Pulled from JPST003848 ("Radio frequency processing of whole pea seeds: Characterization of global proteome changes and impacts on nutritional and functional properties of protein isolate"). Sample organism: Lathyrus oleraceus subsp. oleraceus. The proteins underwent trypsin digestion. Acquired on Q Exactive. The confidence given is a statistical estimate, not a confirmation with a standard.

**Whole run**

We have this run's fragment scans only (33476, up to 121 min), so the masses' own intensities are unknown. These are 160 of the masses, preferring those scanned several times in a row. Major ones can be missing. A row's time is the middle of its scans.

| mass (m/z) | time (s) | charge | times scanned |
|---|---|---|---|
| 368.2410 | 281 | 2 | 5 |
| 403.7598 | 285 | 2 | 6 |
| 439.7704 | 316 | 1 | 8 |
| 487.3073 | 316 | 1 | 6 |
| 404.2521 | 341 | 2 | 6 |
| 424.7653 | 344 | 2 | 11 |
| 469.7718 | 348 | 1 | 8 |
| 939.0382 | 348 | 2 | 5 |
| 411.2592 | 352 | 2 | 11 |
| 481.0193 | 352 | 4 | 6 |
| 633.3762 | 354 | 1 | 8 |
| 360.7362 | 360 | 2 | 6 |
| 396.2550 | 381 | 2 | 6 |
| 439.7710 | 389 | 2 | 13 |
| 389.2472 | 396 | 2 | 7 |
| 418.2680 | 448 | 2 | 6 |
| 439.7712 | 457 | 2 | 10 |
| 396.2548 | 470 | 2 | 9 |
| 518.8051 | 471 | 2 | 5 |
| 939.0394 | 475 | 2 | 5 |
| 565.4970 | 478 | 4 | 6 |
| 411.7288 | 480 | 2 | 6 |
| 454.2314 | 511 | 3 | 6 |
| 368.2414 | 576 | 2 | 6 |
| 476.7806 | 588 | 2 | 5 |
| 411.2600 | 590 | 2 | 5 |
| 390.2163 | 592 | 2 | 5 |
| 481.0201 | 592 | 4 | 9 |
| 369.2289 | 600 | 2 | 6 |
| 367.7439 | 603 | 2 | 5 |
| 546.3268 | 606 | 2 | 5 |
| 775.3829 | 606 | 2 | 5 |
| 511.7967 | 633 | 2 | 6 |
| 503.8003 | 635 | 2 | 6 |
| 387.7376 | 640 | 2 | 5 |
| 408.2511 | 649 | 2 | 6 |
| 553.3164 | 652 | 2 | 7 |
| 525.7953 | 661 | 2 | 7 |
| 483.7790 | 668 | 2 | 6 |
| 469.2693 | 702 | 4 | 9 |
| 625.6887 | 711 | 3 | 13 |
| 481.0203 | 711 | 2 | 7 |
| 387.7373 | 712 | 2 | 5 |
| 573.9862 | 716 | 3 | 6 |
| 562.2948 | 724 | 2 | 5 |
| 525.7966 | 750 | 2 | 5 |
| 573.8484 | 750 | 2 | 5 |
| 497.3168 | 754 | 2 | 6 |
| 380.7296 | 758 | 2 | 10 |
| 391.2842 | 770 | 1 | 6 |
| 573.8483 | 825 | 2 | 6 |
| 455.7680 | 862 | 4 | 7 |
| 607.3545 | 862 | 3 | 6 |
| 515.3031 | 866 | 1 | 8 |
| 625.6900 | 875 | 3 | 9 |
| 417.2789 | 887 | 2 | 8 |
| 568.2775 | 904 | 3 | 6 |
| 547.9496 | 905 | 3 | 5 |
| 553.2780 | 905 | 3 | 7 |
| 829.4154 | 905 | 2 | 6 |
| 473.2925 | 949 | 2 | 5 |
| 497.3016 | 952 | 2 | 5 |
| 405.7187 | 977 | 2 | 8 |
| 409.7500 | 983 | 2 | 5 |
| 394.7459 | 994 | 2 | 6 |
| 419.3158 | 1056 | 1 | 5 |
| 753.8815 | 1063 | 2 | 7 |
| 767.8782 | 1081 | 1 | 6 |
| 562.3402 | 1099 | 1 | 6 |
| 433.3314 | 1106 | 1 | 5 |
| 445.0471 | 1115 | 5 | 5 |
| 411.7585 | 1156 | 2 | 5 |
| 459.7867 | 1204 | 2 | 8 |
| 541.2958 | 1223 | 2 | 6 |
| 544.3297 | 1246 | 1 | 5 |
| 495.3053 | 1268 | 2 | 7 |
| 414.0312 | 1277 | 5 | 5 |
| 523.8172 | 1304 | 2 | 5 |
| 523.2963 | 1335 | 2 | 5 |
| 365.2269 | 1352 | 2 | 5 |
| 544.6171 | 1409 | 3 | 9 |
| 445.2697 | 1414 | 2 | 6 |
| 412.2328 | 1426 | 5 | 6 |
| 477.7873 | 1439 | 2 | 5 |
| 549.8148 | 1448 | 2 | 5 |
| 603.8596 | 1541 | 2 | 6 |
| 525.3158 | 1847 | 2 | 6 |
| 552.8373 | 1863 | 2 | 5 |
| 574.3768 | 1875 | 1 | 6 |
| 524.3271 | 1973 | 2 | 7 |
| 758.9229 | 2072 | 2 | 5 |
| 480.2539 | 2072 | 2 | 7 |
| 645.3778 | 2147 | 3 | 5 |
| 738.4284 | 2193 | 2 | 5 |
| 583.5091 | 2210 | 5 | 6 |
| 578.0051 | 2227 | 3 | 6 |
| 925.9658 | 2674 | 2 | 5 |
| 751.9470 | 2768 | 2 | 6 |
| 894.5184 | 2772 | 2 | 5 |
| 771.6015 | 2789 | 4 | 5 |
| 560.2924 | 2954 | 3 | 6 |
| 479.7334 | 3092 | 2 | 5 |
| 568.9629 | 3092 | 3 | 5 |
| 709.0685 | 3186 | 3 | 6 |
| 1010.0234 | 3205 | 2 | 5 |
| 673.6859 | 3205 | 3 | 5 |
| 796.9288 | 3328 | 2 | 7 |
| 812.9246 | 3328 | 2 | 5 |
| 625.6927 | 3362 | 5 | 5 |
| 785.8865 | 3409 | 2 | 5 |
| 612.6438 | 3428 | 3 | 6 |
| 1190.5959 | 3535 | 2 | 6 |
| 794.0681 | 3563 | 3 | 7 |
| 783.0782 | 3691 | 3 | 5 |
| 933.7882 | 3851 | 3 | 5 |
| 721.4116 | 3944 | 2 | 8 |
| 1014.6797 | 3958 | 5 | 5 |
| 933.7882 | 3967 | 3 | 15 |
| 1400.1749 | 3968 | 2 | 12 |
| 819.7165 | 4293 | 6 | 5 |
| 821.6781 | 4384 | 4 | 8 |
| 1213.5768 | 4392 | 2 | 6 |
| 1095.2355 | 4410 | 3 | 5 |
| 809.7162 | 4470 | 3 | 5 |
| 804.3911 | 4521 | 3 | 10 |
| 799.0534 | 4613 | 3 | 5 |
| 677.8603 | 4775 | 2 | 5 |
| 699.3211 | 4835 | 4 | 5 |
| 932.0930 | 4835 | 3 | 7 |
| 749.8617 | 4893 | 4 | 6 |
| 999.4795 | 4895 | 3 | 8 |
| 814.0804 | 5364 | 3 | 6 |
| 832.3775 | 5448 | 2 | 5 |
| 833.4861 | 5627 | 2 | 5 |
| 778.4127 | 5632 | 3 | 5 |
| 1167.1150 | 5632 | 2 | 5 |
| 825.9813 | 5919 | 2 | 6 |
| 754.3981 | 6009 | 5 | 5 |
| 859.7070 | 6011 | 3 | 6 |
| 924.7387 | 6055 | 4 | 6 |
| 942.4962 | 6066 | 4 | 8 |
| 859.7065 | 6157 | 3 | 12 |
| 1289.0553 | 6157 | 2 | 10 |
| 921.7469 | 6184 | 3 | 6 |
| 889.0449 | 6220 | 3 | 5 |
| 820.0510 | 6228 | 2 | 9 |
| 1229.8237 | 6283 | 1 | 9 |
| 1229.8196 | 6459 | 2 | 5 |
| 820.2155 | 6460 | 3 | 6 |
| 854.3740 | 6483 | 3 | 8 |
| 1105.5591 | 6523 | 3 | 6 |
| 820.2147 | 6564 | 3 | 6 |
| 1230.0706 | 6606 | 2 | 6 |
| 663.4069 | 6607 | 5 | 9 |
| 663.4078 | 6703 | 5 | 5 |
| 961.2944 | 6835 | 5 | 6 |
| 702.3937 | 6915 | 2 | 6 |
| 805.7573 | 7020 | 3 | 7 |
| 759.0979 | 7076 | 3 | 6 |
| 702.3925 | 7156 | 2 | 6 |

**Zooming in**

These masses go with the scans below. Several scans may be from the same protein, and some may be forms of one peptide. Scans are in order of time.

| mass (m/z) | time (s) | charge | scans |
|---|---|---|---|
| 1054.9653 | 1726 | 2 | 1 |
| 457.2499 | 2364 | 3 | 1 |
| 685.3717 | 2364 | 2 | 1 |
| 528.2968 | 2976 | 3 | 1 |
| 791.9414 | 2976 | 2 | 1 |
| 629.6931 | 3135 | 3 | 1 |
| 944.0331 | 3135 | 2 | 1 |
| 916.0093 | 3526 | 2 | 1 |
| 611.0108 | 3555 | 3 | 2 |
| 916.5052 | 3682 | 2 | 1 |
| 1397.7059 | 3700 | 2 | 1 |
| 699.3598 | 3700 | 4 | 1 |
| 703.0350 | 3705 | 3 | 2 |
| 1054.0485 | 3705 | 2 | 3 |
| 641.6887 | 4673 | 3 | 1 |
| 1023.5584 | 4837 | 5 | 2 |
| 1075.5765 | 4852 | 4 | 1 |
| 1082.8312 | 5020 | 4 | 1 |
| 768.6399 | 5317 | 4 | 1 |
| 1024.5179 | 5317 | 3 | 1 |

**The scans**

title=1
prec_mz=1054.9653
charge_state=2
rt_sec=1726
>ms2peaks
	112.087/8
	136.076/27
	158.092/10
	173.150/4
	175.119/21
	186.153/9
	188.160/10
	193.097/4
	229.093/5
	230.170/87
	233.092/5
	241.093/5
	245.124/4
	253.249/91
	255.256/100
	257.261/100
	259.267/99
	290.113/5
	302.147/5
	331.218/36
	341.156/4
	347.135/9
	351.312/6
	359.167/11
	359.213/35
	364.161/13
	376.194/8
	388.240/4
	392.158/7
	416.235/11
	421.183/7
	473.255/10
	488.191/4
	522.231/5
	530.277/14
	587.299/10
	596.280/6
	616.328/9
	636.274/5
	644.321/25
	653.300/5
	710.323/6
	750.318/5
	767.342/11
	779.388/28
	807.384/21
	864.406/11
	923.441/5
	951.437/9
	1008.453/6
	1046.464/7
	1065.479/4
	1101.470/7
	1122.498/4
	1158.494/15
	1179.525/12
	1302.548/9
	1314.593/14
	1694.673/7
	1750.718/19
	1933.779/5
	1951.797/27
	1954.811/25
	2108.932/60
Annotated peaks: {"112.087": "R-NH3 immonium", "136.076": "Y immonium", "158.092": "y1-NH3", "175.119": "y1", "229.093": "int. GGGG", "230.170": "intact tag", "245.124": "y2-NH3", "302.147": "y3-NH3", "331.218": "a1", "359.167": "y4-NH3", "359.213": "b1", "376.194": "y4", "388.240": "a2", "416.235": "b2", "473.255": "b3", "522.231": "y5-NH3", "530.277": "b4", "587.299": "b5", "596.280": "y6", "616.328": "a6", "636.274": "y7-NH3", "644.321": "b6", "653.300": "y7", "710.323": "y8", "750.318": "y9-NH3", "767.342": "y9", "779.388": "a7", "807.384": "b7", "864.406": "b8", "923.441": "a9", "951.437": "b9", "1008.453": "b10", "1065.479": "b11", "1101.470": "y13", "1122.498": "b12", "1158.494": "y14", "1179.525": "b13", "1302.548": "y16", "1750.718": "y22", "2108.932": "precursor"}
Likeliest peptide: (tmt)-EGGGGGYGSGGGGYGGGGYGGSR (firm)
From: RRM domain-containing protein (KIW84_074274, A0A9D5A092)

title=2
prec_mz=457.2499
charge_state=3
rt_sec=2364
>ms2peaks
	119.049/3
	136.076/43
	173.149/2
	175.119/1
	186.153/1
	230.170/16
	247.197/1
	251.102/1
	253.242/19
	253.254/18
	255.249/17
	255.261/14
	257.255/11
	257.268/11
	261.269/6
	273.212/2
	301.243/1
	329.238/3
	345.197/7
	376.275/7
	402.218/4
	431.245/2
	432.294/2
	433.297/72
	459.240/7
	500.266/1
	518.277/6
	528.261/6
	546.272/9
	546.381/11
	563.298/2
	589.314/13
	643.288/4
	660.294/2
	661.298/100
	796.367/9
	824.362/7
Annotated peaks: {"136.076": "Y immonium", "230.170": "intact tag", "345.197": "b1", "376.275": "y1", "402.218": "b2", "431.245": "a3", "433.297": "y2", "459.240": "b3", "518.277": "a4", "528.261": "b4-H2O", "546.272": "b4", "546.381": "y3", "643.288": "b5-H2O", "661.298": "b5", "796.367": "a6", "824.362": "b6"}
Likeliest peptide: (tmt)-DGGSDYLGK(tmt) (firm)
From: phosphopyruvate hydratase (KIW84_031434, A0A9D4XT24)

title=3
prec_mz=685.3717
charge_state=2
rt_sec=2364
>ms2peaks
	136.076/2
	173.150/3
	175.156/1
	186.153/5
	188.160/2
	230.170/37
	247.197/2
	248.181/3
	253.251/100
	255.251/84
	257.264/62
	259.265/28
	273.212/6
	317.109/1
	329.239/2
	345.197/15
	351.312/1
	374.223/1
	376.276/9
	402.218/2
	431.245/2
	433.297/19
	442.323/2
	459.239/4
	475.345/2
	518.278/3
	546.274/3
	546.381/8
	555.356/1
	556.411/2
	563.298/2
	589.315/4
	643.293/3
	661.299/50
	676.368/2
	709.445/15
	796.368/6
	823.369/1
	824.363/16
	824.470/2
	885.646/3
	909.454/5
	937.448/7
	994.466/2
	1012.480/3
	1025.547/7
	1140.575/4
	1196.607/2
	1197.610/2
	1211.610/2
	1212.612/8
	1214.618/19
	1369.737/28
Same neutral mass as scan 2, at another charge and at about the same time. Recurring here: scan 2's b2, b3, b4, b5, b6, y1, y2 and y3.
Annotated peaks: {"136.076": "Y immonium", "230.170": "intact tag", "317.109": "int. GGSD", "345.197": "b1", "374.223": "a2", "376.276": "y1", "402.218": "b2", "431.245": "a3", "433.297": "y2", "459.239": "b3", "518.278": "a4", "546.274": "b4", "546.381": "y3", "643.293": "b5-H2O", "661.299": "b5", "676.368": "precursor-H2O^2+", "709.445": "y4", "796.368": "a6", "824.363": "b6", "824.470": "y5", "909.454": "a7", "937.448": "b7", "994.466": "b8", "1025.547": "y8", "1369.737": "precursor"}
Likeliest peptide: (tmt)-DGGSDYLGK(tmt) (firm)
From: phosphopyruvate hydratase (KIW84_031434, A0A9D4XT24)

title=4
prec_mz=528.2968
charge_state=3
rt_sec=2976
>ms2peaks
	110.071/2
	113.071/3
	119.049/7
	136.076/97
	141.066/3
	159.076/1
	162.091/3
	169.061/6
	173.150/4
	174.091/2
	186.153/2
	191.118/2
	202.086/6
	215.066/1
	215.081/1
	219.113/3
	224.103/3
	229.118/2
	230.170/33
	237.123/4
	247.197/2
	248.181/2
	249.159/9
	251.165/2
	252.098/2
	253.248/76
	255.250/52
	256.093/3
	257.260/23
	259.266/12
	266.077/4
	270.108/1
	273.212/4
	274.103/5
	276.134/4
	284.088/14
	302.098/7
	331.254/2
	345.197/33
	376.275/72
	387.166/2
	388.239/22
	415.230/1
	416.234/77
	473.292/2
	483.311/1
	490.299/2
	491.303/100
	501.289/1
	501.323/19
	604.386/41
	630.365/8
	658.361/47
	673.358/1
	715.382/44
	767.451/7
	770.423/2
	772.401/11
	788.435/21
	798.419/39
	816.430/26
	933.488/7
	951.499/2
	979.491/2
Annotated peaks: {"136.076": "Y immonium", "141.066": "int. GT-H2O", "159.076": "int. GT", "229.118": "int. ID", "230.170": "intact tag", "345.197": "b1", "376.275": "y1", "388.239": "a2", "416.234": "b2", "473.292": "y2-H2O", "491.303": "y2", "501.323": "a3", "604.386": "y3", "630.365": "a4", "658.361": "b4", "715.382": "b5", "767.451": "y4", "788.435": "a6", "798.419": "b6-H2O", "816.430": "b6", "951.499": "a7", "979.491": "b7"}
Likeliest peptide: (tmt)-DAIEGTYIDK(tmt) (firm)
From: Small ribosomal subunit protein uS17 (KIW84_060453, A0A9D5A586)

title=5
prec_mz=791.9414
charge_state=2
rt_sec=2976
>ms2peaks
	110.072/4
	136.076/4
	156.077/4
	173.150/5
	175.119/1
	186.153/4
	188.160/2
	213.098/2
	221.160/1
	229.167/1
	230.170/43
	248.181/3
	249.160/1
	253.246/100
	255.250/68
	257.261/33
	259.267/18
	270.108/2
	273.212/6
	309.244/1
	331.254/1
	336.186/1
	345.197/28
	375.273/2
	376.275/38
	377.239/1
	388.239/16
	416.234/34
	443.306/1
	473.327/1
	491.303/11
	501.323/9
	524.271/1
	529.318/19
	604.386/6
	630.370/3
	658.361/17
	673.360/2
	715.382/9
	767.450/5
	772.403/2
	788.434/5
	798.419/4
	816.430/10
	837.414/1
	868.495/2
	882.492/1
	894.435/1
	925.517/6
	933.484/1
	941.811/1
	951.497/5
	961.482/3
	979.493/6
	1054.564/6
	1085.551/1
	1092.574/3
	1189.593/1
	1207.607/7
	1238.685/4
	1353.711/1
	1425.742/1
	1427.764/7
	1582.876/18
Same neutral mass as scan 4, at another charge and at about the same time. The peaks in common include scan 4's b4, b5, b6, b7, y1, y2, y3 and y4.
Annotated peaks: {"136.076": "Y immonium", "230.170": "intact tag", "345.197": "b1", "376.275": "y1", "388.239": "a2", "416.234": "b2", "491.303": "y2", "501.323": "a3", "529.318": "b3", "604.386": "y3", "630.370": "a4", "658.361": "b4", "715.382": "b5", "767.450": "y4", "788.434": "a6", "798.419": "b6-H2O", "816.430": "b6", "868.495": "y5", "925.517": "y6", "951.497": "a7", "961.482": "b7-H2O", "979.493": "b7", "1054.564": "y7", "1092.574": "b8", "1189.593": "b9-H2O", "1207.607": "b9", "1238.685": "y9", "1582.876": "precursor"}
Likeliest peptide: (tmt)-DAIEGTYIDK(tmt) (firm)
From: Small ribosomal subunit protein uS17 (KIW84_060453, A0A9D5A586)

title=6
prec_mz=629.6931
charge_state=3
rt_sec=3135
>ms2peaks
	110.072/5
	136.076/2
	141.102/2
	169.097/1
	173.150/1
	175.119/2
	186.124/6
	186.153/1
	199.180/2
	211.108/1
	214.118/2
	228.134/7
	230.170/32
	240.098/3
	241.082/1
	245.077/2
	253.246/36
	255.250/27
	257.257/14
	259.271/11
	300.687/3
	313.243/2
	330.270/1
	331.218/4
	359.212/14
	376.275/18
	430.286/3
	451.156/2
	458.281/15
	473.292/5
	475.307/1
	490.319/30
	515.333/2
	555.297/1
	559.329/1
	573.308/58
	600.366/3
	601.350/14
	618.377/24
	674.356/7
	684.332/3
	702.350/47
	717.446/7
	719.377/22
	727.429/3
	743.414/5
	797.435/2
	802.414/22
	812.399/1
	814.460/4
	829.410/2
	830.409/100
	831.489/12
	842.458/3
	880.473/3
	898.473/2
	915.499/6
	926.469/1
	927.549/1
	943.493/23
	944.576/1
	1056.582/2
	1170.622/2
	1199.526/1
Annotated peaks: {"186.124": "int. NV-CO", "214.118": "int. NV", "228.134": "int. IN", "230.170": "intact tag", "245.077": "int. DE", "331.218": "a1", "359.212": "b1", "376.275": "y1", "430.286": "a2", "458.281": "b2", "473.292": "y2-NH3", "490.319": "y2", "555.297": "b3-H2O", "573.308": "b3", "600.366": "y3-H2O", "601.350": "y3-NH3", "618.377": "y3", "674.356": "a4", "702.350": "b4", "717.446": "y4", "802.414": "a5", "812.399": "b5-H2O", "814.460": "y5-NH3", "830.409": "b5", "831.489": "y5", "915.499": "a6", "926.469": "b6-NH3", "927.549": "y6-NH3", "943.493": "b6", "944.576": "y6", "1056.582": "b7", "1170.622": "b8"}
Likeliest peptide: (tmt)-EVDEQIINVQNK(tmt) (firm)
From: Tubulin beta chain (KIW84_050429, A0A9D4WJQ0)

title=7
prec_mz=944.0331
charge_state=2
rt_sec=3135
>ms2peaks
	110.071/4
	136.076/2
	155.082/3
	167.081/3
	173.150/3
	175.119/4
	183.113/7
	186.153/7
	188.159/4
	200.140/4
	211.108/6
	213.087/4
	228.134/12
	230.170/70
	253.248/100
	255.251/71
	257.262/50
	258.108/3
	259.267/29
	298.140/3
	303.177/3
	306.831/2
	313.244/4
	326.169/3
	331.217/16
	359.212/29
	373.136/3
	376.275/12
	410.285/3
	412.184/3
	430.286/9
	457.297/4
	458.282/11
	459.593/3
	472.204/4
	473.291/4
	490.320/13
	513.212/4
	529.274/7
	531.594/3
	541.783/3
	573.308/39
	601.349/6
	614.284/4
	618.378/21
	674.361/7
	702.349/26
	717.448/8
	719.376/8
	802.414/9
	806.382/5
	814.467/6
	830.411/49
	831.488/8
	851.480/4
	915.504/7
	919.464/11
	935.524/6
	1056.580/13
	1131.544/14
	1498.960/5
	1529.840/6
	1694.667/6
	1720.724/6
The same neutral mass as scan 6, at another charge and at about the same time. The peaks in common include that scan's b4, b5, b7, y1, y2, y3, y4 and y5.
Annotated peaks: {"230.170": "intact tag", "331.217": "a1", "359.212": "b1", "373.136": "int. DEQ", "376.275": "y1", "430.286": "a2", "458.282": "b2", "472.204": "int. VDEQ", "473.291": "y2-NH3", "490.320": "y2", "573.308": "b3", "601.349": "y3-NH3", "618.378": "y3", "674.361": "a4", "702.349": "b4", "717.448": "y4", "802.414": "a5", "814.467": "y5-NH3", "830.411": "b5", "831.488": "y5", "935.524": "precursor-NH3^2+", "1056.580": "b7"}
Likeliest peptide: (tmt)-EVDEQIINVQNK(tmt) (firm)
From: Tubulin beta chain (KIW84_050429, A0A9D4WJQ0)

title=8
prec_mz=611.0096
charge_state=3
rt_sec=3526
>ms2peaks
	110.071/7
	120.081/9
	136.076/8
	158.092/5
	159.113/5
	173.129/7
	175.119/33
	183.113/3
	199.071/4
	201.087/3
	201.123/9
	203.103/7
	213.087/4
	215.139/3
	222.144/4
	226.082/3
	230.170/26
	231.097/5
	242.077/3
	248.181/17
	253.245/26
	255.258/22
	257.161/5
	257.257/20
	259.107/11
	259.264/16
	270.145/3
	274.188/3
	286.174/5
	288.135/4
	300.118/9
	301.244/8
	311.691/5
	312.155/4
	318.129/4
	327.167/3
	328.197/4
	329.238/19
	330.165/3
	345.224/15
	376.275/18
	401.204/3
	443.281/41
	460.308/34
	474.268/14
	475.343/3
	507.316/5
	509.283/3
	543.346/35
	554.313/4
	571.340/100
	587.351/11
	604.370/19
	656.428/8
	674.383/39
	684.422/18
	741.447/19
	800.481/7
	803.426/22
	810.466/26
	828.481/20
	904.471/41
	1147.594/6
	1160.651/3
Annotated peaks: {"158.092": "y1-NH3", "173.129": "int. VT-CO", "175.119": "y1", "183.113": "int. VT-H2O", "201.087": "int. EA", "201.123": "int. VT", "203.103": "int. TE-CO", "213.087": "int. TE-H2O", "230.170": "intact tag", "231.097": "int. TE", "257.161": "y2-NH3", "274.188": "y2", "300.118": "int. TES-H2O", "301.244": "a1", "312.155": "int. VTE-H2O", "318.129": "int. TES", "328.197": "y3-NH3", "329.238": "b1", "330.165": "int. VTE", "345.224": "y3", "401.204": "int. SIEA", "443.281": "b2", "474.268": "y4", "543.346": "a3", "554.313": "b3-NH3", "571.340": "b3", "587.351": "y5", "656.428": "a4", "674.383": "y6", "684.422": "b4", "741.447": "b5", "800.481": "a6", "803.426": "y7", "810.466": "b6-H2O", "828.481": "b6", "904.471": "y8", "1147.594": "y11"}
Likeliest peptide: (tmt)-VNQIGSVTESIEAVR (firm)
From: phosphopyruvate hydratase (KIW84_031434, A0A9D4XT24)

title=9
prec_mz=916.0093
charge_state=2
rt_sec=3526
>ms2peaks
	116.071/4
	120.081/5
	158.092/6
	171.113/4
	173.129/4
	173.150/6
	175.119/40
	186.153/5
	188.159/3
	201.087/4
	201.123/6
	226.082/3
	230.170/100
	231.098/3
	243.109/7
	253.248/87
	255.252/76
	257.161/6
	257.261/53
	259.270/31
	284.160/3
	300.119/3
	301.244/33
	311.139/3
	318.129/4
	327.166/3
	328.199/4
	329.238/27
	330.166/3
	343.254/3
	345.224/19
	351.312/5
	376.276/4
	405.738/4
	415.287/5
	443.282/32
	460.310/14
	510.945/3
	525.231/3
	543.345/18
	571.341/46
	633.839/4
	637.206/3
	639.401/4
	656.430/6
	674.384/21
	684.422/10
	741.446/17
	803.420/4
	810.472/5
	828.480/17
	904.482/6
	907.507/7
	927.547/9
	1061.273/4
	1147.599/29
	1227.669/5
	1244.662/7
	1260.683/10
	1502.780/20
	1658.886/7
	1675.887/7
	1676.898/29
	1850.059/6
Same neutral mass as scan 8, in a different charge state and at about the same time. Shared peaks include that scan's b5, b6, y1, y3, y6, y7, y8 and y11.
Annotated peaks: {"158.092": "y1-NH3", "171.113": "int. IG", "173.129": "int. VT-CO", "175.119": "y1", "201.087": "int. EA", "201.123": "int. VT", "230.170": "intact tag", "231.098": "int. TE", "243.109": "int. NQ", "257.161": "y2-NH3", "300.119": "int. TES-H2O", "301.244": "a1", "318.129": "int. TES", "328.199": "y3-NH3", "329.238": "b1", "330.166": "int. VTE", "345.224": "y3", "415.287": "a2", "443.282": "b2", "543.345": "a3", "571.341": "b3", "656.430": "a4", "674.384": "y6", "684.422": "b4", "741.446": "b5", "803.420": "y7", "810.472": "b6-H2O", "828.480": "b6", "904.482": "y8", "907.507": "precursor-NH3^2+", "927.547": "b7", "1147.599": "y11", "1244.662": "b10", "1260.683": "y12", "1502.780": "y14"}
Likeliest peptide: (tmt)-VNQIGSVTESIEAVR (firm)
From: phosphopyruvate hydratase (KIW84_031434, A0A9D4XT24)

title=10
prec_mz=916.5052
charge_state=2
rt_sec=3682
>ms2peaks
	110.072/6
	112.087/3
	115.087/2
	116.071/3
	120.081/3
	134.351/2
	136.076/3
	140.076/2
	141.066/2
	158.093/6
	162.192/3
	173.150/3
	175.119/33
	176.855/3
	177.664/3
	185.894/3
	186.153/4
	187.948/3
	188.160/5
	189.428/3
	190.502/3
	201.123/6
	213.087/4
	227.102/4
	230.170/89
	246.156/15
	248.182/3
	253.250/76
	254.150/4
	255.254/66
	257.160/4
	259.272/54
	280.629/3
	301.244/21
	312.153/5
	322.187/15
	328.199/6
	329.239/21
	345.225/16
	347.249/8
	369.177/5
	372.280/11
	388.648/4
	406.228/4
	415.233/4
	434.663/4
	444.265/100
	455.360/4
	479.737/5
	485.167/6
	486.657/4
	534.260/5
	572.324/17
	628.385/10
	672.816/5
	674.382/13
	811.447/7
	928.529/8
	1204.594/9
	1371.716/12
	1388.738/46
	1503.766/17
Relative to scan 8, the neutral mass is about 0.99 Da heavier. The peaks in common include that scan's b1, y1, y3 and y6. Moved by the same mass: scan 8's b2 to 444.265, b3 to 572.324.
Annotated peaks: {"112.087": "R-NH3 immonium", "158.093": "y1-NH3", "175.119": "y1", "230.170": "intact tag", "257.160": "y2-NH3", "301.244": "a1", "328.199": "y3-NH3", "329.239": "b1", "345.225": "y3", "444.265": "b2", "572.324": "b3", "674.382": "y6", "811.447": "b6-H2O", "928.529": "b7", "1371.716": "y13-NH3", "1388.738": "y13", "1503.766": "y14"}
Likeliest peptide: (tmt)-VN(deam)QIGSVTESIEAVR (firm)
From: phosphopyruvate hydratase (KIW84_031434, A0A9D4XT24)

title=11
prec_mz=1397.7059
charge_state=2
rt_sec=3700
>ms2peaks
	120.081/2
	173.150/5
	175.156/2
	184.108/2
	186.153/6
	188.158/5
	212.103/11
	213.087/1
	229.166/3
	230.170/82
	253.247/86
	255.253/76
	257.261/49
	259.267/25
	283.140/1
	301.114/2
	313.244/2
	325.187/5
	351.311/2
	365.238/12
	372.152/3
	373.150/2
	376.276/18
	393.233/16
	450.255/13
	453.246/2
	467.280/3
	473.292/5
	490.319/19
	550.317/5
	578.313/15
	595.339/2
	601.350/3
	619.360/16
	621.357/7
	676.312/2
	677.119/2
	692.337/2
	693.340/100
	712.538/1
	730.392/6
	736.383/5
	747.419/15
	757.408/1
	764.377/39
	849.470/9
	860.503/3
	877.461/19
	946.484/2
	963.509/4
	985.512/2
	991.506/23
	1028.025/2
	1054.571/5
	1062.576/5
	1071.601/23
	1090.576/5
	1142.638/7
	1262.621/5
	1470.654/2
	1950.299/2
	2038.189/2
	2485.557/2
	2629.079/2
Annotated peaks: {"120.081": "F immonium", "184.108": "int. PN-CO", "212.103": "int. PN", "230.170": "intact tag", "283.140": "int. APN", "301.114": "int. GQD", "325.187": "int. PNI", "365.238": "a1", "372.152": "int. QEN", "376.276": "y1", "393.233": "b1", "450.255": "b2", "453.246": "int. PNIQ", "473.292": "y2-NH3", "490.319": "y2", "550.317": "a3", "578.313": "b3", "601.350": "y3-H2O", "619.360": "y3", "676.312": "b4-NH3", "693.340": "b4", "730.392": "y4-NH3", "736.383": "a5", "747.419": "y4", "764.377": "b5", "849.470": "a6", "860.503": "y5", "877.461": "b6", "963.509": "a7", "991.506": "b7", "1054.571": "y7-NH3", "1062.576": "a8", "1071.601": "y7", "1090.576": "b8", "1142.638": "y8", "1262.621": "b10"}
Likeliest peptide: (tmt)-YGQDAINVGDEGGFAPNIQENK(tmt) (firm)
From: phosphopyruvate hydratase (KIW84_031434, A0A9D4XT24)

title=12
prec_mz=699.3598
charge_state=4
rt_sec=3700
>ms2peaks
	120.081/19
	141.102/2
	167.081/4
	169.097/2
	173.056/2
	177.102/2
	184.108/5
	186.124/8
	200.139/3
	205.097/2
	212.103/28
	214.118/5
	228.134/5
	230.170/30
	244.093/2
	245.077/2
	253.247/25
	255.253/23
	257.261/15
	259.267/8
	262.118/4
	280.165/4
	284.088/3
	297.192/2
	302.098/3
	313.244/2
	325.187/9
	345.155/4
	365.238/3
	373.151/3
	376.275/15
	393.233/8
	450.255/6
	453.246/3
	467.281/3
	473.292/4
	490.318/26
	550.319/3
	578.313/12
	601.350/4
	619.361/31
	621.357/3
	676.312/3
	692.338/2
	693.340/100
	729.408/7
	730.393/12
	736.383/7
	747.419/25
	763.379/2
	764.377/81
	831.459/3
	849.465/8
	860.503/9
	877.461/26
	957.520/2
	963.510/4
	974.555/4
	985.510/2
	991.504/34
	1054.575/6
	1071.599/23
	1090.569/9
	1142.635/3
Same neutral mass as scan 11, in a different charge state and at about the same time. Recurring here: scan 11's b8, y1, y2, y3, y4, y5, y7 and y8.
Annotated peaks: {"120.081": "F immonium", "141.102": "int. AP-CO", "169.097": "int. AP", "173.056": "int. GD", "177.102": "int. GF-CO", "184.108": "int. PN-CO", "186.124": "int. NV-CO", "200.139": "int. IN-CO", "205.097": "int. GF", "212.103": "int. PN", "214.118": "int. NV", "228.134": "int. IN", "230.170": "intact tag", "244.093": "int. QD", "245.077": "int. DE", "262.118": "int. GGF", "284.088": "int. GDE-H2O", "302.098": "int. GDE", "325.187": "int. PNI", "365.238": "a1", "376.275": "y1", "393.233": "b1", "450.255": "b2", "453.246": "int. PNIQ", "473.292": "y2-NH3", "490.318": "y2", "550.319": "a3", "578.313": "b3", "601.350": "y3-H2O", "619.361": "y3", "676.312": "b4-NH3", "693.340": "b4", "729.408": "y4-H2O", "730.393": "y4-NH3", "736.383": "a5", "747.419": "y4", "764.377": "b5", "849.465": "a6", "860.503": "y5", "877.461": "b6", "957.520": "y6-NH3", "963.510": "a7", "974.555": "y6", "991.504": "b7", "1054.575": "y7-NH3", "1071.599": "y7", "1090.569": "b8", "1142.635": "y8"}
Likeliest peptide: (tmt)-YGQDAINVGDEGGFAPNIQENK(tmt) (firm)
From: phosphopyruvate hydratase (KIW84_031434, A0A9D4XT24)

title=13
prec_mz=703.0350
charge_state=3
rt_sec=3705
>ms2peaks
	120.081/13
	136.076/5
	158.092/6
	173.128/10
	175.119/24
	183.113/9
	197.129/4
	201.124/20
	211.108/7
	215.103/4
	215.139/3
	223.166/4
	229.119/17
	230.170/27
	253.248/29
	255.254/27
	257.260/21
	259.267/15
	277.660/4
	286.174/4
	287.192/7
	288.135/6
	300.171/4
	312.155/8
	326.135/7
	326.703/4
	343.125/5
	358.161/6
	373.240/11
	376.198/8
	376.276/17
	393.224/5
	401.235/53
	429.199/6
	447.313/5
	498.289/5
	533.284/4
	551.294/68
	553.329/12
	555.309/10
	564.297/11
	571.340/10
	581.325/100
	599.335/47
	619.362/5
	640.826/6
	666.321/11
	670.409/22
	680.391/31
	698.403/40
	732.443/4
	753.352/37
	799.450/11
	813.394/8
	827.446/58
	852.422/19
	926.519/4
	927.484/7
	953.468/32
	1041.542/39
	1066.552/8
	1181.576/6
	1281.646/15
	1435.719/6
Annotated peaks: {"120.081": "F immonium", "158.092": "y1-NH3", "173.128": "int. TV-CO", "175.119": "y1", "183.113": "int. TV-H2O", "197.129": "int. IT-H2O", "201.124": "int. TV", "211.108": "int. VE-H2O", "215.103": "int. VD", "215.139": "int. IT", "229.119": "int. VE", "230.170": "intact tag", "287.192": "b1", "373.240": "a2", "376.198": "y3-NH3", "393.224": "y3", "401.235": "b2", "498.289": "b3", "533.284": "y5-H2O", "551.294": "y5", "571.340": "a4", "581.325": "b4-H2O", "599.335": "b4", "640.826": "y12^2+", "666.321": "y6", "670.409": "a5", "680.391": "b5-H2O", "698.403": "b5", "753.352": "y7", "799.450": "a6", "827.446": "b6", "852.422": "y8", "926.519": "b7", "953.468": "y9", "1041.542": "b8", "1066.552": "y10", "1181.576": "y11"}
Likeliest peptide: (tmt)-GNPTVEVDITVSDGTFAR (firm)
From: phosphopyruvate hydratase (KIW84_031434, A0A9D4XT24)

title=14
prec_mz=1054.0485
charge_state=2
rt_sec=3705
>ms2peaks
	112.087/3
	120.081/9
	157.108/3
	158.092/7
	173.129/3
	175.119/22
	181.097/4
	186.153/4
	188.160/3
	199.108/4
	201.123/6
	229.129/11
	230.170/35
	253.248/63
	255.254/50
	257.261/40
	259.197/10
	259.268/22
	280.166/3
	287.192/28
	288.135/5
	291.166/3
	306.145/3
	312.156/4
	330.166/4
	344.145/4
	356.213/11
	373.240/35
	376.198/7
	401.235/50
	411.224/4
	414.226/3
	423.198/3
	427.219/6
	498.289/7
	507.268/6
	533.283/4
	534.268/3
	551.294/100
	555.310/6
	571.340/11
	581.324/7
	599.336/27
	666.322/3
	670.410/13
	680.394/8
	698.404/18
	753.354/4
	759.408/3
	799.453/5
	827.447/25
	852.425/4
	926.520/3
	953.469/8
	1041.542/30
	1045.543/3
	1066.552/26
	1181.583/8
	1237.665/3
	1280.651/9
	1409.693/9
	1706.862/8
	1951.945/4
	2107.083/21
Same neutral mass as scan 13, in a different charge state and at about the same time. Recurring here: that scan's y1, y5, y6, y7, y8, y9, y10 and y11.
Annotated peaks: {"112.087": "R-NH3 immonium", "120.081": "F immonium", "157.108": "y1-H2O", "158.092": "y1-NH3", "173.129": "int. TV-CO", "175.119": "y1", "181.097": "int. PT-H2O", "199.108": "int. PT", "201.123": "int. TV", "229.129": "y2-NH3", "230.170": "intact tag", "259.197": "a1", "287.192": "b1", "288.135": "int. GTF-H2O", "306.145": "int. GTF", "312.156": "int. TVE-H2O", "330.166": "int. TVE", "344.145": "int. EVD", "373.240": "a2", "376.198": "y3-NH3", "401.235": "b2", "427.219": "int. PTVE", "498.289": "b3", "533.283": "y5-H2O", "534.268": "y5-NH3", "551.294": "y5", "571.340": "a4", "581.324": "b4-H2O", "599.336": "b4", "666.322": "y6", "670.410": "a5", "680.394": "b5-H2O", "698.404": "b5", "753.354": "y7", "799.453": "a6", "827.447": "b6", "852.425": "y8", "926.520": "b7", "953.469": "y9", "1041.542": "b8", "1045.543": "precursor-NH3^2+", "1066.552": "y10", "1181.583": "y11", "1237.665": "b10-H2O", "1280.651": "y12", "1409.693": "y13", "1706.862": "y16", "2107.083": "precursor"}
Likeliest peptide: (tmt)-GNPTVEVDITVSDGTFAR (firm)
From: phosphopyruvate hydratase (KIW84_031434, A0A9D4XT24)

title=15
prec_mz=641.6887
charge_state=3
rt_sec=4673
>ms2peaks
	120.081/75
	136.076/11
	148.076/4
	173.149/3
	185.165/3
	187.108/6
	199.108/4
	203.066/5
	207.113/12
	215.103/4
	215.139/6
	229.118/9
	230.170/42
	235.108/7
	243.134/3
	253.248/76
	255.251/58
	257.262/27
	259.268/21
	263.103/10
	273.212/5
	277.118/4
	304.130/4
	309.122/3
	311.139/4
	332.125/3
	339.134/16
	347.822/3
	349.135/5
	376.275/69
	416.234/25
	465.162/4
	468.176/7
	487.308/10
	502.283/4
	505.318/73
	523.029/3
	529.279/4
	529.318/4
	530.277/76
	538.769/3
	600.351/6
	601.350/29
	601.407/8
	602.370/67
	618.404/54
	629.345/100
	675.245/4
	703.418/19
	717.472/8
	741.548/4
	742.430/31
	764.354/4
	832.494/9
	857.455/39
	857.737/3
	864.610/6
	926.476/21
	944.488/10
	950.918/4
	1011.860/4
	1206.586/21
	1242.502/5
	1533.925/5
Annotated peaks: {"120.081": "F immonium", "187.108": "int. DV-CO", "203.066": "int. DS", "207.113": "int. SF-CO", "215.103": "int. DV", "215.139": "int. LE-CO", "229.118": "int. LD", "230.170": "intact tag", "235.108": "int. SF", "243.134": "int. LE", "263.103": "int. FD", "273.212": "a1", "376.275": "y1", "416.234": "b2", "465.162": "int. DSFD", "487.308": "y2-H2O", "502.283": "a3", "505.318": "y2", "530.277": "b3", "601.350": "a4", "618.404": "y3", "629.345": "b4", "717.472": "y4", "742.430": "b5", "832.494": "y5", "857.455": "b6", "926.476": "b7-H2O", "944.488": "b7", "1206.586": "b9"}
Likeliest peptide: (tmt)-ADNVLDSFDVLEK(tmt) (firm)
From: isoleucine--tRNA ligase (KIW84_073892, A0A9D4VQP5)

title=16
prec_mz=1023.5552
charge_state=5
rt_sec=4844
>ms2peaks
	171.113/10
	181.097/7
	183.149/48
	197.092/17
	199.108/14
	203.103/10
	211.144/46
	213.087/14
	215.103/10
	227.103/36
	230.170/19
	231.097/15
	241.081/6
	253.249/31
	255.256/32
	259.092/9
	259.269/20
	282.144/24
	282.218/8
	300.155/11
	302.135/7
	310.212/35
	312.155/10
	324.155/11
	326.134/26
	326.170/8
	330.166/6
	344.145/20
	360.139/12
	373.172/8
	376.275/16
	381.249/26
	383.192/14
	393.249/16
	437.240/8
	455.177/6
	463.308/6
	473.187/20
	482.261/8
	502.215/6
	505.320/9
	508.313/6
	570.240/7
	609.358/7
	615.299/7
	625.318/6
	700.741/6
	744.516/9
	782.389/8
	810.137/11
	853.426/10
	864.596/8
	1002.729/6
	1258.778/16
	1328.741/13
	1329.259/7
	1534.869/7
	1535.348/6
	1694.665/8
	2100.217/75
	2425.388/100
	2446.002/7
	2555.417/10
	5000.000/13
Annotated peaks: {"197.092": "b2-H2O", "215.103": "b2", "230.170": "intact tag", "282.144": "int. AVE-H2O", "300.155": "int. AVE", "310.212": "int. PIV", "312.155": "int. VET-H2O", "324.155": "int. PEP", "326.134": "b3-H2O", "326.170": "int. VPE", "330.166": "int. VET", "344.145": "b3", "360.139": "int. TEE", "376.275": "y1", "381.249": "int. PIVA", "437.240": "int. PEPI", "455.177": "b4-H2O", "473.187": "b4", "505.320": "y2", "570.240": "b5", "609.358": "int. PIVAVE", "700.741": "y12^3+", "782.389": "b7", "853.426": "b8", "1258.778": "y7", "2100.217": "y12", "2425.388": "y15"}
Likeliest peptide: (ac)-ATEEPIVAVETVPEPIVTEPTTITEPEVPEK(tmt)EEPK(tmt)AEVEK(tmt) (good)
From: Histone H1 (P08283)

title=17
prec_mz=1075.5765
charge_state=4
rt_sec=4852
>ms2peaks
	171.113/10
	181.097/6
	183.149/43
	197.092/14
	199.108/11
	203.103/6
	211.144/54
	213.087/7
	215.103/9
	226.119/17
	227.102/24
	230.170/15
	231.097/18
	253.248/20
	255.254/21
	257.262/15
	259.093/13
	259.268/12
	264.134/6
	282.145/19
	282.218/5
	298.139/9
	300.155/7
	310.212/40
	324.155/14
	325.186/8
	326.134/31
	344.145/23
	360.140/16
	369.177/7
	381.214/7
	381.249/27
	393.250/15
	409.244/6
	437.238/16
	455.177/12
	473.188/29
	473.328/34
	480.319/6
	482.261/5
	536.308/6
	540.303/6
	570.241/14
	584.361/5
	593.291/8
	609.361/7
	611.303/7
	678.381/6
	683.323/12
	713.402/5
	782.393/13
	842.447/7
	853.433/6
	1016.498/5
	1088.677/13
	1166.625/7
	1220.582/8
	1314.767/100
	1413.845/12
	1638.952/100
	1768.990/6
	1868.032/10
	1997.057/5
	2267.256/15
Annotated peaks: {"171.113": "int. VA", "181.097": "int. PT-H2O", "183.149": "int. PI-CO", "197.092": "b2-H2O", "199.108": "int. PT", "203.103": "int. TT", "211.144": "int. PI", "213.087": "int. TE-H2O", "215.103": "b2", "226.119": "int. PQ", "227.102": "int. EP", "230.170": "intact tag", "231.097": "int. TE", "259.093": "int. EE", "282.145": "int. AVE-H2O", "300.155": "int. AVE", "310.212": "int. PIV", "324.155": "int. PEP", "325.186": "int. PQV", "326.134": "b3-H2O", "344.145": "b3", "360.140": "int. TEE", "381.249": "int. PIVA", "437.238": "int. PEPI", "455.177": "b4-H2O", "473.188": "b4", "473.328": "y2", "480.319": "int. PIVAV", "536.308": "int. PEPIV", "540.303": "int. PIVTE", "570.241": "b5", "584.361": "y3-H2O", "609.361": "y6^2+", "683.323": "b6", "713.402": "y4-H2O", "782.393": "b7", "842.447": "int. PEK(tmt)EE", "853.433": "b8", "1088.677": "y5", "1314.767": "y7", "1413.845": "y8", "1638.952": "y10", "2267.256": "y16"}
Likeliest peptide: (ac)-ATEEPIVAVESVPEPIVTEPTTVTEPQVPEK(tmt)EEPK(tmt) (good)
From: a variant or close relative of Histone H1 (P08283)

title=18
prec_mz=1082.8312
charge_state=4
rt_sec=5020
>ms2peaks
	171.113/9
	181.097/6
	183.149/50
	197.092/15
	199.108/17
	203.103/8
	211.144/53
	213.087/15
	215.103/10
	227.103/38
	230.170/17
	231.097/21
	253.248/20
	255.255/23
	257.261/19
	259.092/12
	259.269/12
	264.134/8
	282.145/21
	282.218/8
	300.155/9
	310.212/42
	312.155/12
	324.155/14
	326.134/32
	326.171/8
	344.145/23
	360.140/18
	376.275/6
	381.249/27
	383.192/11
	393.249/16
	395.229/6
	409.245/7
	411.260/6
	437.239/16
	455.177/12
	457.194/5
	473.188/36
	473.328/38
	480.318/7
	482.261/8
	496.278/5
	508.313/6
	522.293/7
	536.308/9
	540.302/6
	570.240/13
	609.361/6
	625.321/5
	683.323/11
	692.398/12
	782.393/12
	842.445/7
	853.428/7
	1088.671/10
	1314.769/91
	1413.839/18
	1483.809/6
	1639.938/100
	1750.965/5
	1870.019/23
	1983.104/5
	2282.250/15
Compared with scan 16, the neutral mass is about 785.44 Da lighter. Shared peaks include that scan's b2, b3, b4, b5, b7, b8 and y1. Moved by the same mass: scan 16's y7 to 473.328 (y2 here), y12 to 1314.769 (y7 here), y15 to 1639.938 (y10 here).
Annotated peaks: {"171.113": "int. VA", "181.097": "int. PT-H2O", "183.149": "int. PI-CO", "197.092": "b2-H2O", "199.108": "int. PT", "203.103": "int. TT", "211.144": "int. PI", "213.087": "int. TE-H2O", "215.103": "b2", "227.103": "int. EP", "230.170": "intact tag", "231.097": "int. TE", "259.092": "int. EE", "282.145": "int. AVE-H2O", "300.155": "int. AVE", "310.212": "int. PIV", "324.155": "int. PEP", "326.134": "b3-H2O", "326.171": "int. VPE", "344.145": "b3", "360.140": "int. TEE", "376.275": "y1", "381.249": "int. PIVA", "411.260": "int. PIVT", "437.239": "int. PEPI", "455.177": "b4-H2O", "457.194": "int. TEEP", "473.188": "b4", "473.328": "y2", "480.318": "int. PIVAV", "536.308": "int. PEPIV", "540.302": "int. PIVTE", "570.240": "b5", "609.361": "y6^2+", "683.323": "b6", "782.393": "b7", "842.445": "int. PEK(tmt)EE", "853.428": "b8", "1088.671": "y5", "1314.769": "y7", "1413.839": "y8", "1639.938": "y10", "1750.965": "y11-H2O", "1870.019": "y12", "1983.104": "y13", "2282.250": "y16"}
Likeliest peptide: (ac)-ATEEPIVAVETVPEPIVTEPTTITEPEVPEK(tmt)EEPK(tmt) (firm)
From: Histone H1 (P08283)

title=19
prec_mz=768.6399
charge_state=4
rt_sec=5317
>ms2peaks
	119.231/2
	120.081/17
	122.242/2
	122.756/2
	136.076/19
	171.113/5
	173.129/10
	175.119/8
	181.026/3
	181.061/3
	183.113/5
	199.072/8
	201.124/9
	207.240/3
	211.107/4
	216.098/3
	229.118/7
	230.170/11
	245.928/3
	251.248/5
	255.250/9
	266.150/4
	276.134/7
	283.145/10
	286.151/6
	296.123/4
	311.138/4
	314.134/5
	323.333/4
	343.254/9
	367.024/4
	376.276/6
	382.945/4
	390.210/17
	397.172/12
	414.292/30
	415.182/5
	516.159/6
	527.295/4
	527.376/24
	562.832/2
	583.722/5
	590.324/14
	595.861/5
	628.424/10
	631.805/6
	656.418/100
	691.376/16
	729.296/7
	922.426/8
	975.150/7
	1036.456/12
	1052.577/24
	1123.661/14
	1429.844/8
Annotated peaks: {"120.081": "F immonium", "136.076": "Y immonium", "173.129": "int. TV-CO", "175.119": "y1", "183.113": "int. TV-H2O", "201.124": "int. TV", "211.107": "int. VE-H2O", "216.098": "int. QS", "229.118": "int. VE", "230.170": "intact tag", "276.134": "int. FQ", "283.145": "int. YF-CO", "286.151": "y2-NH3", "296.123": "int. PTD-H2O", "311.138": "int. YF", "314.134": "int. PTD", "343.254": "b1", "390.210": "y3", "414.292": "b2", "415.182": "int. PTDT", "527.376": "b3", "590.324": "y5", "628.424": "a4", "656.418": "b4", "691.376": "y6", "1036.456": "y9", "1052.577": "b8-H2O"}
Likeliest peptide: (tmt)-IALEPTDTVEVYFQSLDDDTSISQR (good)
From: isoleucine--tRNA ligase (KIW84_073892, A0A9D4VQP5)

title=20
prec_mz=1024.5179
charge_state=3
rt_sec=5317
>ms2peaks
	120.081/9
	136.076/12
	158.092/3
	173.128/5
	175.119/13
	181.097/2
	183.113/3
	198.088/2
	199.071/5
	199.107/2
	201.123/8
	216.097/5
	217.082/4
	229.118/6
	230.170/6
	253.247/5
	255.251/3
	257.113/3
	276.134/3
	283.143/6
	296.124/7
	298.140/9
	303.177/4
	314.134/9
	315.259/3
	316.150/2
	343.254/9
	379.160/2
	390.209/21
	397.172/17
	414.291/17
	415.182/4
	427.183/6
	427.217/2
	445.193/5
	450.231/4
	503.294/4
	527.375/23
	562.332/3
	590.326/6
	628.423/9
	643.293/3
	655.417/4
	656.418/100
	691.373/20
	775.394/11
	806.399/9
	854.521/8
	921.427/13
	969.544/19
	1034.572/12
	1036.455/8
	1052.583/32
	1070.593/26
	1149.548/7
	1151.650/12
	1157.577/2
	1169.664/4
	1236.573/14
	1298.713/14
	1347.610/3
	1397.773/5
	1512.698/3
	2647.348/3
Same neutral mass as scan 19, in a different charge state and at about the same time. Shared peaks include that scan's b2, b3, b4, y1, y3, y5, y6 and y9.
Annotated peaks: {"120.081": "F immonium", "136.076": "Y immonium", "158.092": "y1-NH3", "173.128": "int. TV-CO", "175.119": "y1", "181.097": "int. PT-H2O", "183.113": "int. TV-H2O", "198.088": "int. QS-H2O", "199.071": "int. TD-H2O", "199.107": "int. PT", "201.123": "int. TV", "216.097": "int. QS", "217.082": "int. TD", "229.118": "int. VE", "230.170": "intact tag", "276.134": "int. FQ", "296.124": "int. PTD-H2O", "298.140": "int. DTV-H2O", "303.177": "y2", "314.134": "int. PTD", "315.259": "a1", "316.150": "int. DTV", "343.254": "b1", "390.209": "y3", "414.291": "b2", "415.182": "int. PTDT", "445.193": "int. DTVE", "503.294": "y4", "527.375": "b3", "590.326": "y5", "628.423": "a4", "643.293": "int. PTDTVE", "656.418": "b4", "691.373": "y6", "806.399": "y7", "854.521": "b6", "921.427": "y8", "969.544": "b7", "1036.455": "y9", "1052.583": "b8-H2O", "1070.593": "b8", "1149.548": "y10", "1151.650": "b9-H2O", "1169.664": "b9", "1236.573": "y11", "1298.713": "b10", "1347.610": "y12-NH3", "1397.773": "b11"}
Likeliest peptide: (tmt)-IALEPTDTVEVYFQSLDDDTSISQR (firm)
From: isoleucine--tRNA ligase (KIW84_073892, A0A9D4VQP5)

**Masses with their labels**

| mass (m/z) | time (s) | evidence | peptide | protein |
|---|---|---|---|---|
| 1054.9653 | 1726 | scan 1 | (tmt)-EGGGGGYGSGGGGYGGGGYGGSR | RRM domain-containing protein (A0A9D5A092) |
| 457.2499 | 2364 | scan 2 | (tmt)-DGGSDYLGK(tmt) | phosphopyruvate hydratase (A0A9D4XT24) |
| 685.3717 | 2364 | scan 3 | (tmt)-DGGSDYLGK(tmt) | phosphopyruvate hydratase (A0A9D4XT24) |
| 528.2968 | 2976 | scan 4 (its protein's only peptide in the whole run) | (tmt)-DAIEGTYIDK(tmt) | Small ribosomal subunit protein uS17 (A0A9D5A586) (rests on one peptide) |
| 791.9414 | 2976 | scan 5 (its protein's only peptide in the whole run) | (tmt)-DAIEGTYIDK(tmt) | Small ribosomal subunit protein uS17 (A0A9D5A586) (rests on one peptide) |
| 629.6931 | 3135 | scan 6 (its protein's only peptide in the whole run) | (tmt)-EVDEQIINVQNK(tmt) | Tubulin beta chain (A0A9D4WJQ0) (rests on one peptide) |
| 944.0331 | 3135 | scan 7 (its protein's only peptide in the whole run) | (tmt)-EVDEQIINVQNK(tmt) | Tubulin beta chain (A0A9D4WJQ0) (rests on one peptide) |
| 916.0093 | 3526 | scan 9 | (tmt)-VNQIGSVTESIEAVR | phosphopyruvate hydratase (A0A9D4XT24) |
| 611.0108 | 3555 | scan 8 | (tmt)-VNQIGSVTESIEAVR | phosphopyruvate hydratase (A0A9D4XT24) |
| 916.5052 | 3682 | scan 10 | (tmt)-VN(deam)QIGSVTESIEAVR | phosphopyruvate hydratase (A0A9D4XT24) |
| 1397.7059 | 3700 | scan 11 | (tmt)-YGQDAINVGDEGGFAPNIQENK(tmt) | phosphopyruvate hydratase (A0A9D4XT24) |
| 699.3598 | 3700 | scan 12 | (tmt)-YGQDAINVGDEGGFAPNIQENK(tmt) | phosphopyruvate hydratase (A0A9D4XT24) |
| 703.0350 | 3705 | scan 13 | (tmt)-GNPTVEVDITVSDGTFAR | phosphopyruvate hydratase (A0A9D4XT24) |
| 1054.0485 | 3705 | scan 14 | (tmt)-GNPTVEVDITVSDGTFAR | phosphopyruvate hydratase (A0A9D4XT24) |
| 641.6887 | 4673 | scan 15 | (tmt)-ADNVLDSFDVLEK(tmt) | isoleucine--tRNA ligase (A0A9D4VQP5) |
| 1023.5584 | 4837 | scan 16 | (ac)-ATEEPIVAVETVPEPIVTEPTTITEPEVPEK(tmt)EEPK(tmt)AEVEK(tmt) | Histone H1 (P08283) |
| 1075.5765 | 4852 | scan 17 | (ac)-ATEEPIVAVESVPEPIVTEPTTVTEPQVPEK(tmt)EEPK(tmt) | a variant or close relative of Histone H1 (P08283) |
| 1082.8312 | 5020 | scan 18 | (ac)-ATEEPIVAVETVPEPIVTEPTTITEPEVPEK(tmt)EEPK(tmt) | Histone H1 (P08283) |
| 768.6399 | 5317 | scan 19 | (tmt)-IALEPTDTVEVYFQSLDDDTSISQR | isoleucine--tRNA ligase (A0A9D4VQP5) |
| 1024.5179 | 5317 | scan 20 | (tmt)-IALEPTDTVEVYFQSLDDDTSISQR | isoleucine--tRNA ligase (A0A9D4VQP5) |

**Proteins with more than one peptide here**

- Scans 2, 3, 8, 9, 10, 11, 12, 13 and 14: 4 peptides of phosphopyruvate hydratase (KIW84_031434, A0A9D4XT24). These scans cover residues 17-34, 53-61, 205-226 and 353-367 of its 444 residues.
- Scans 15, 19 and 20: 2 peptides of isoleucine--tRNA ligase (KIW84_073892, A0A9D4VQP5). These scans cover residues 300-312 and 1027-1051 of its 1180 residues.
- Scans 16, 17 and 18: 3 peptides of Histone H1 (P08283) or of its close relatives.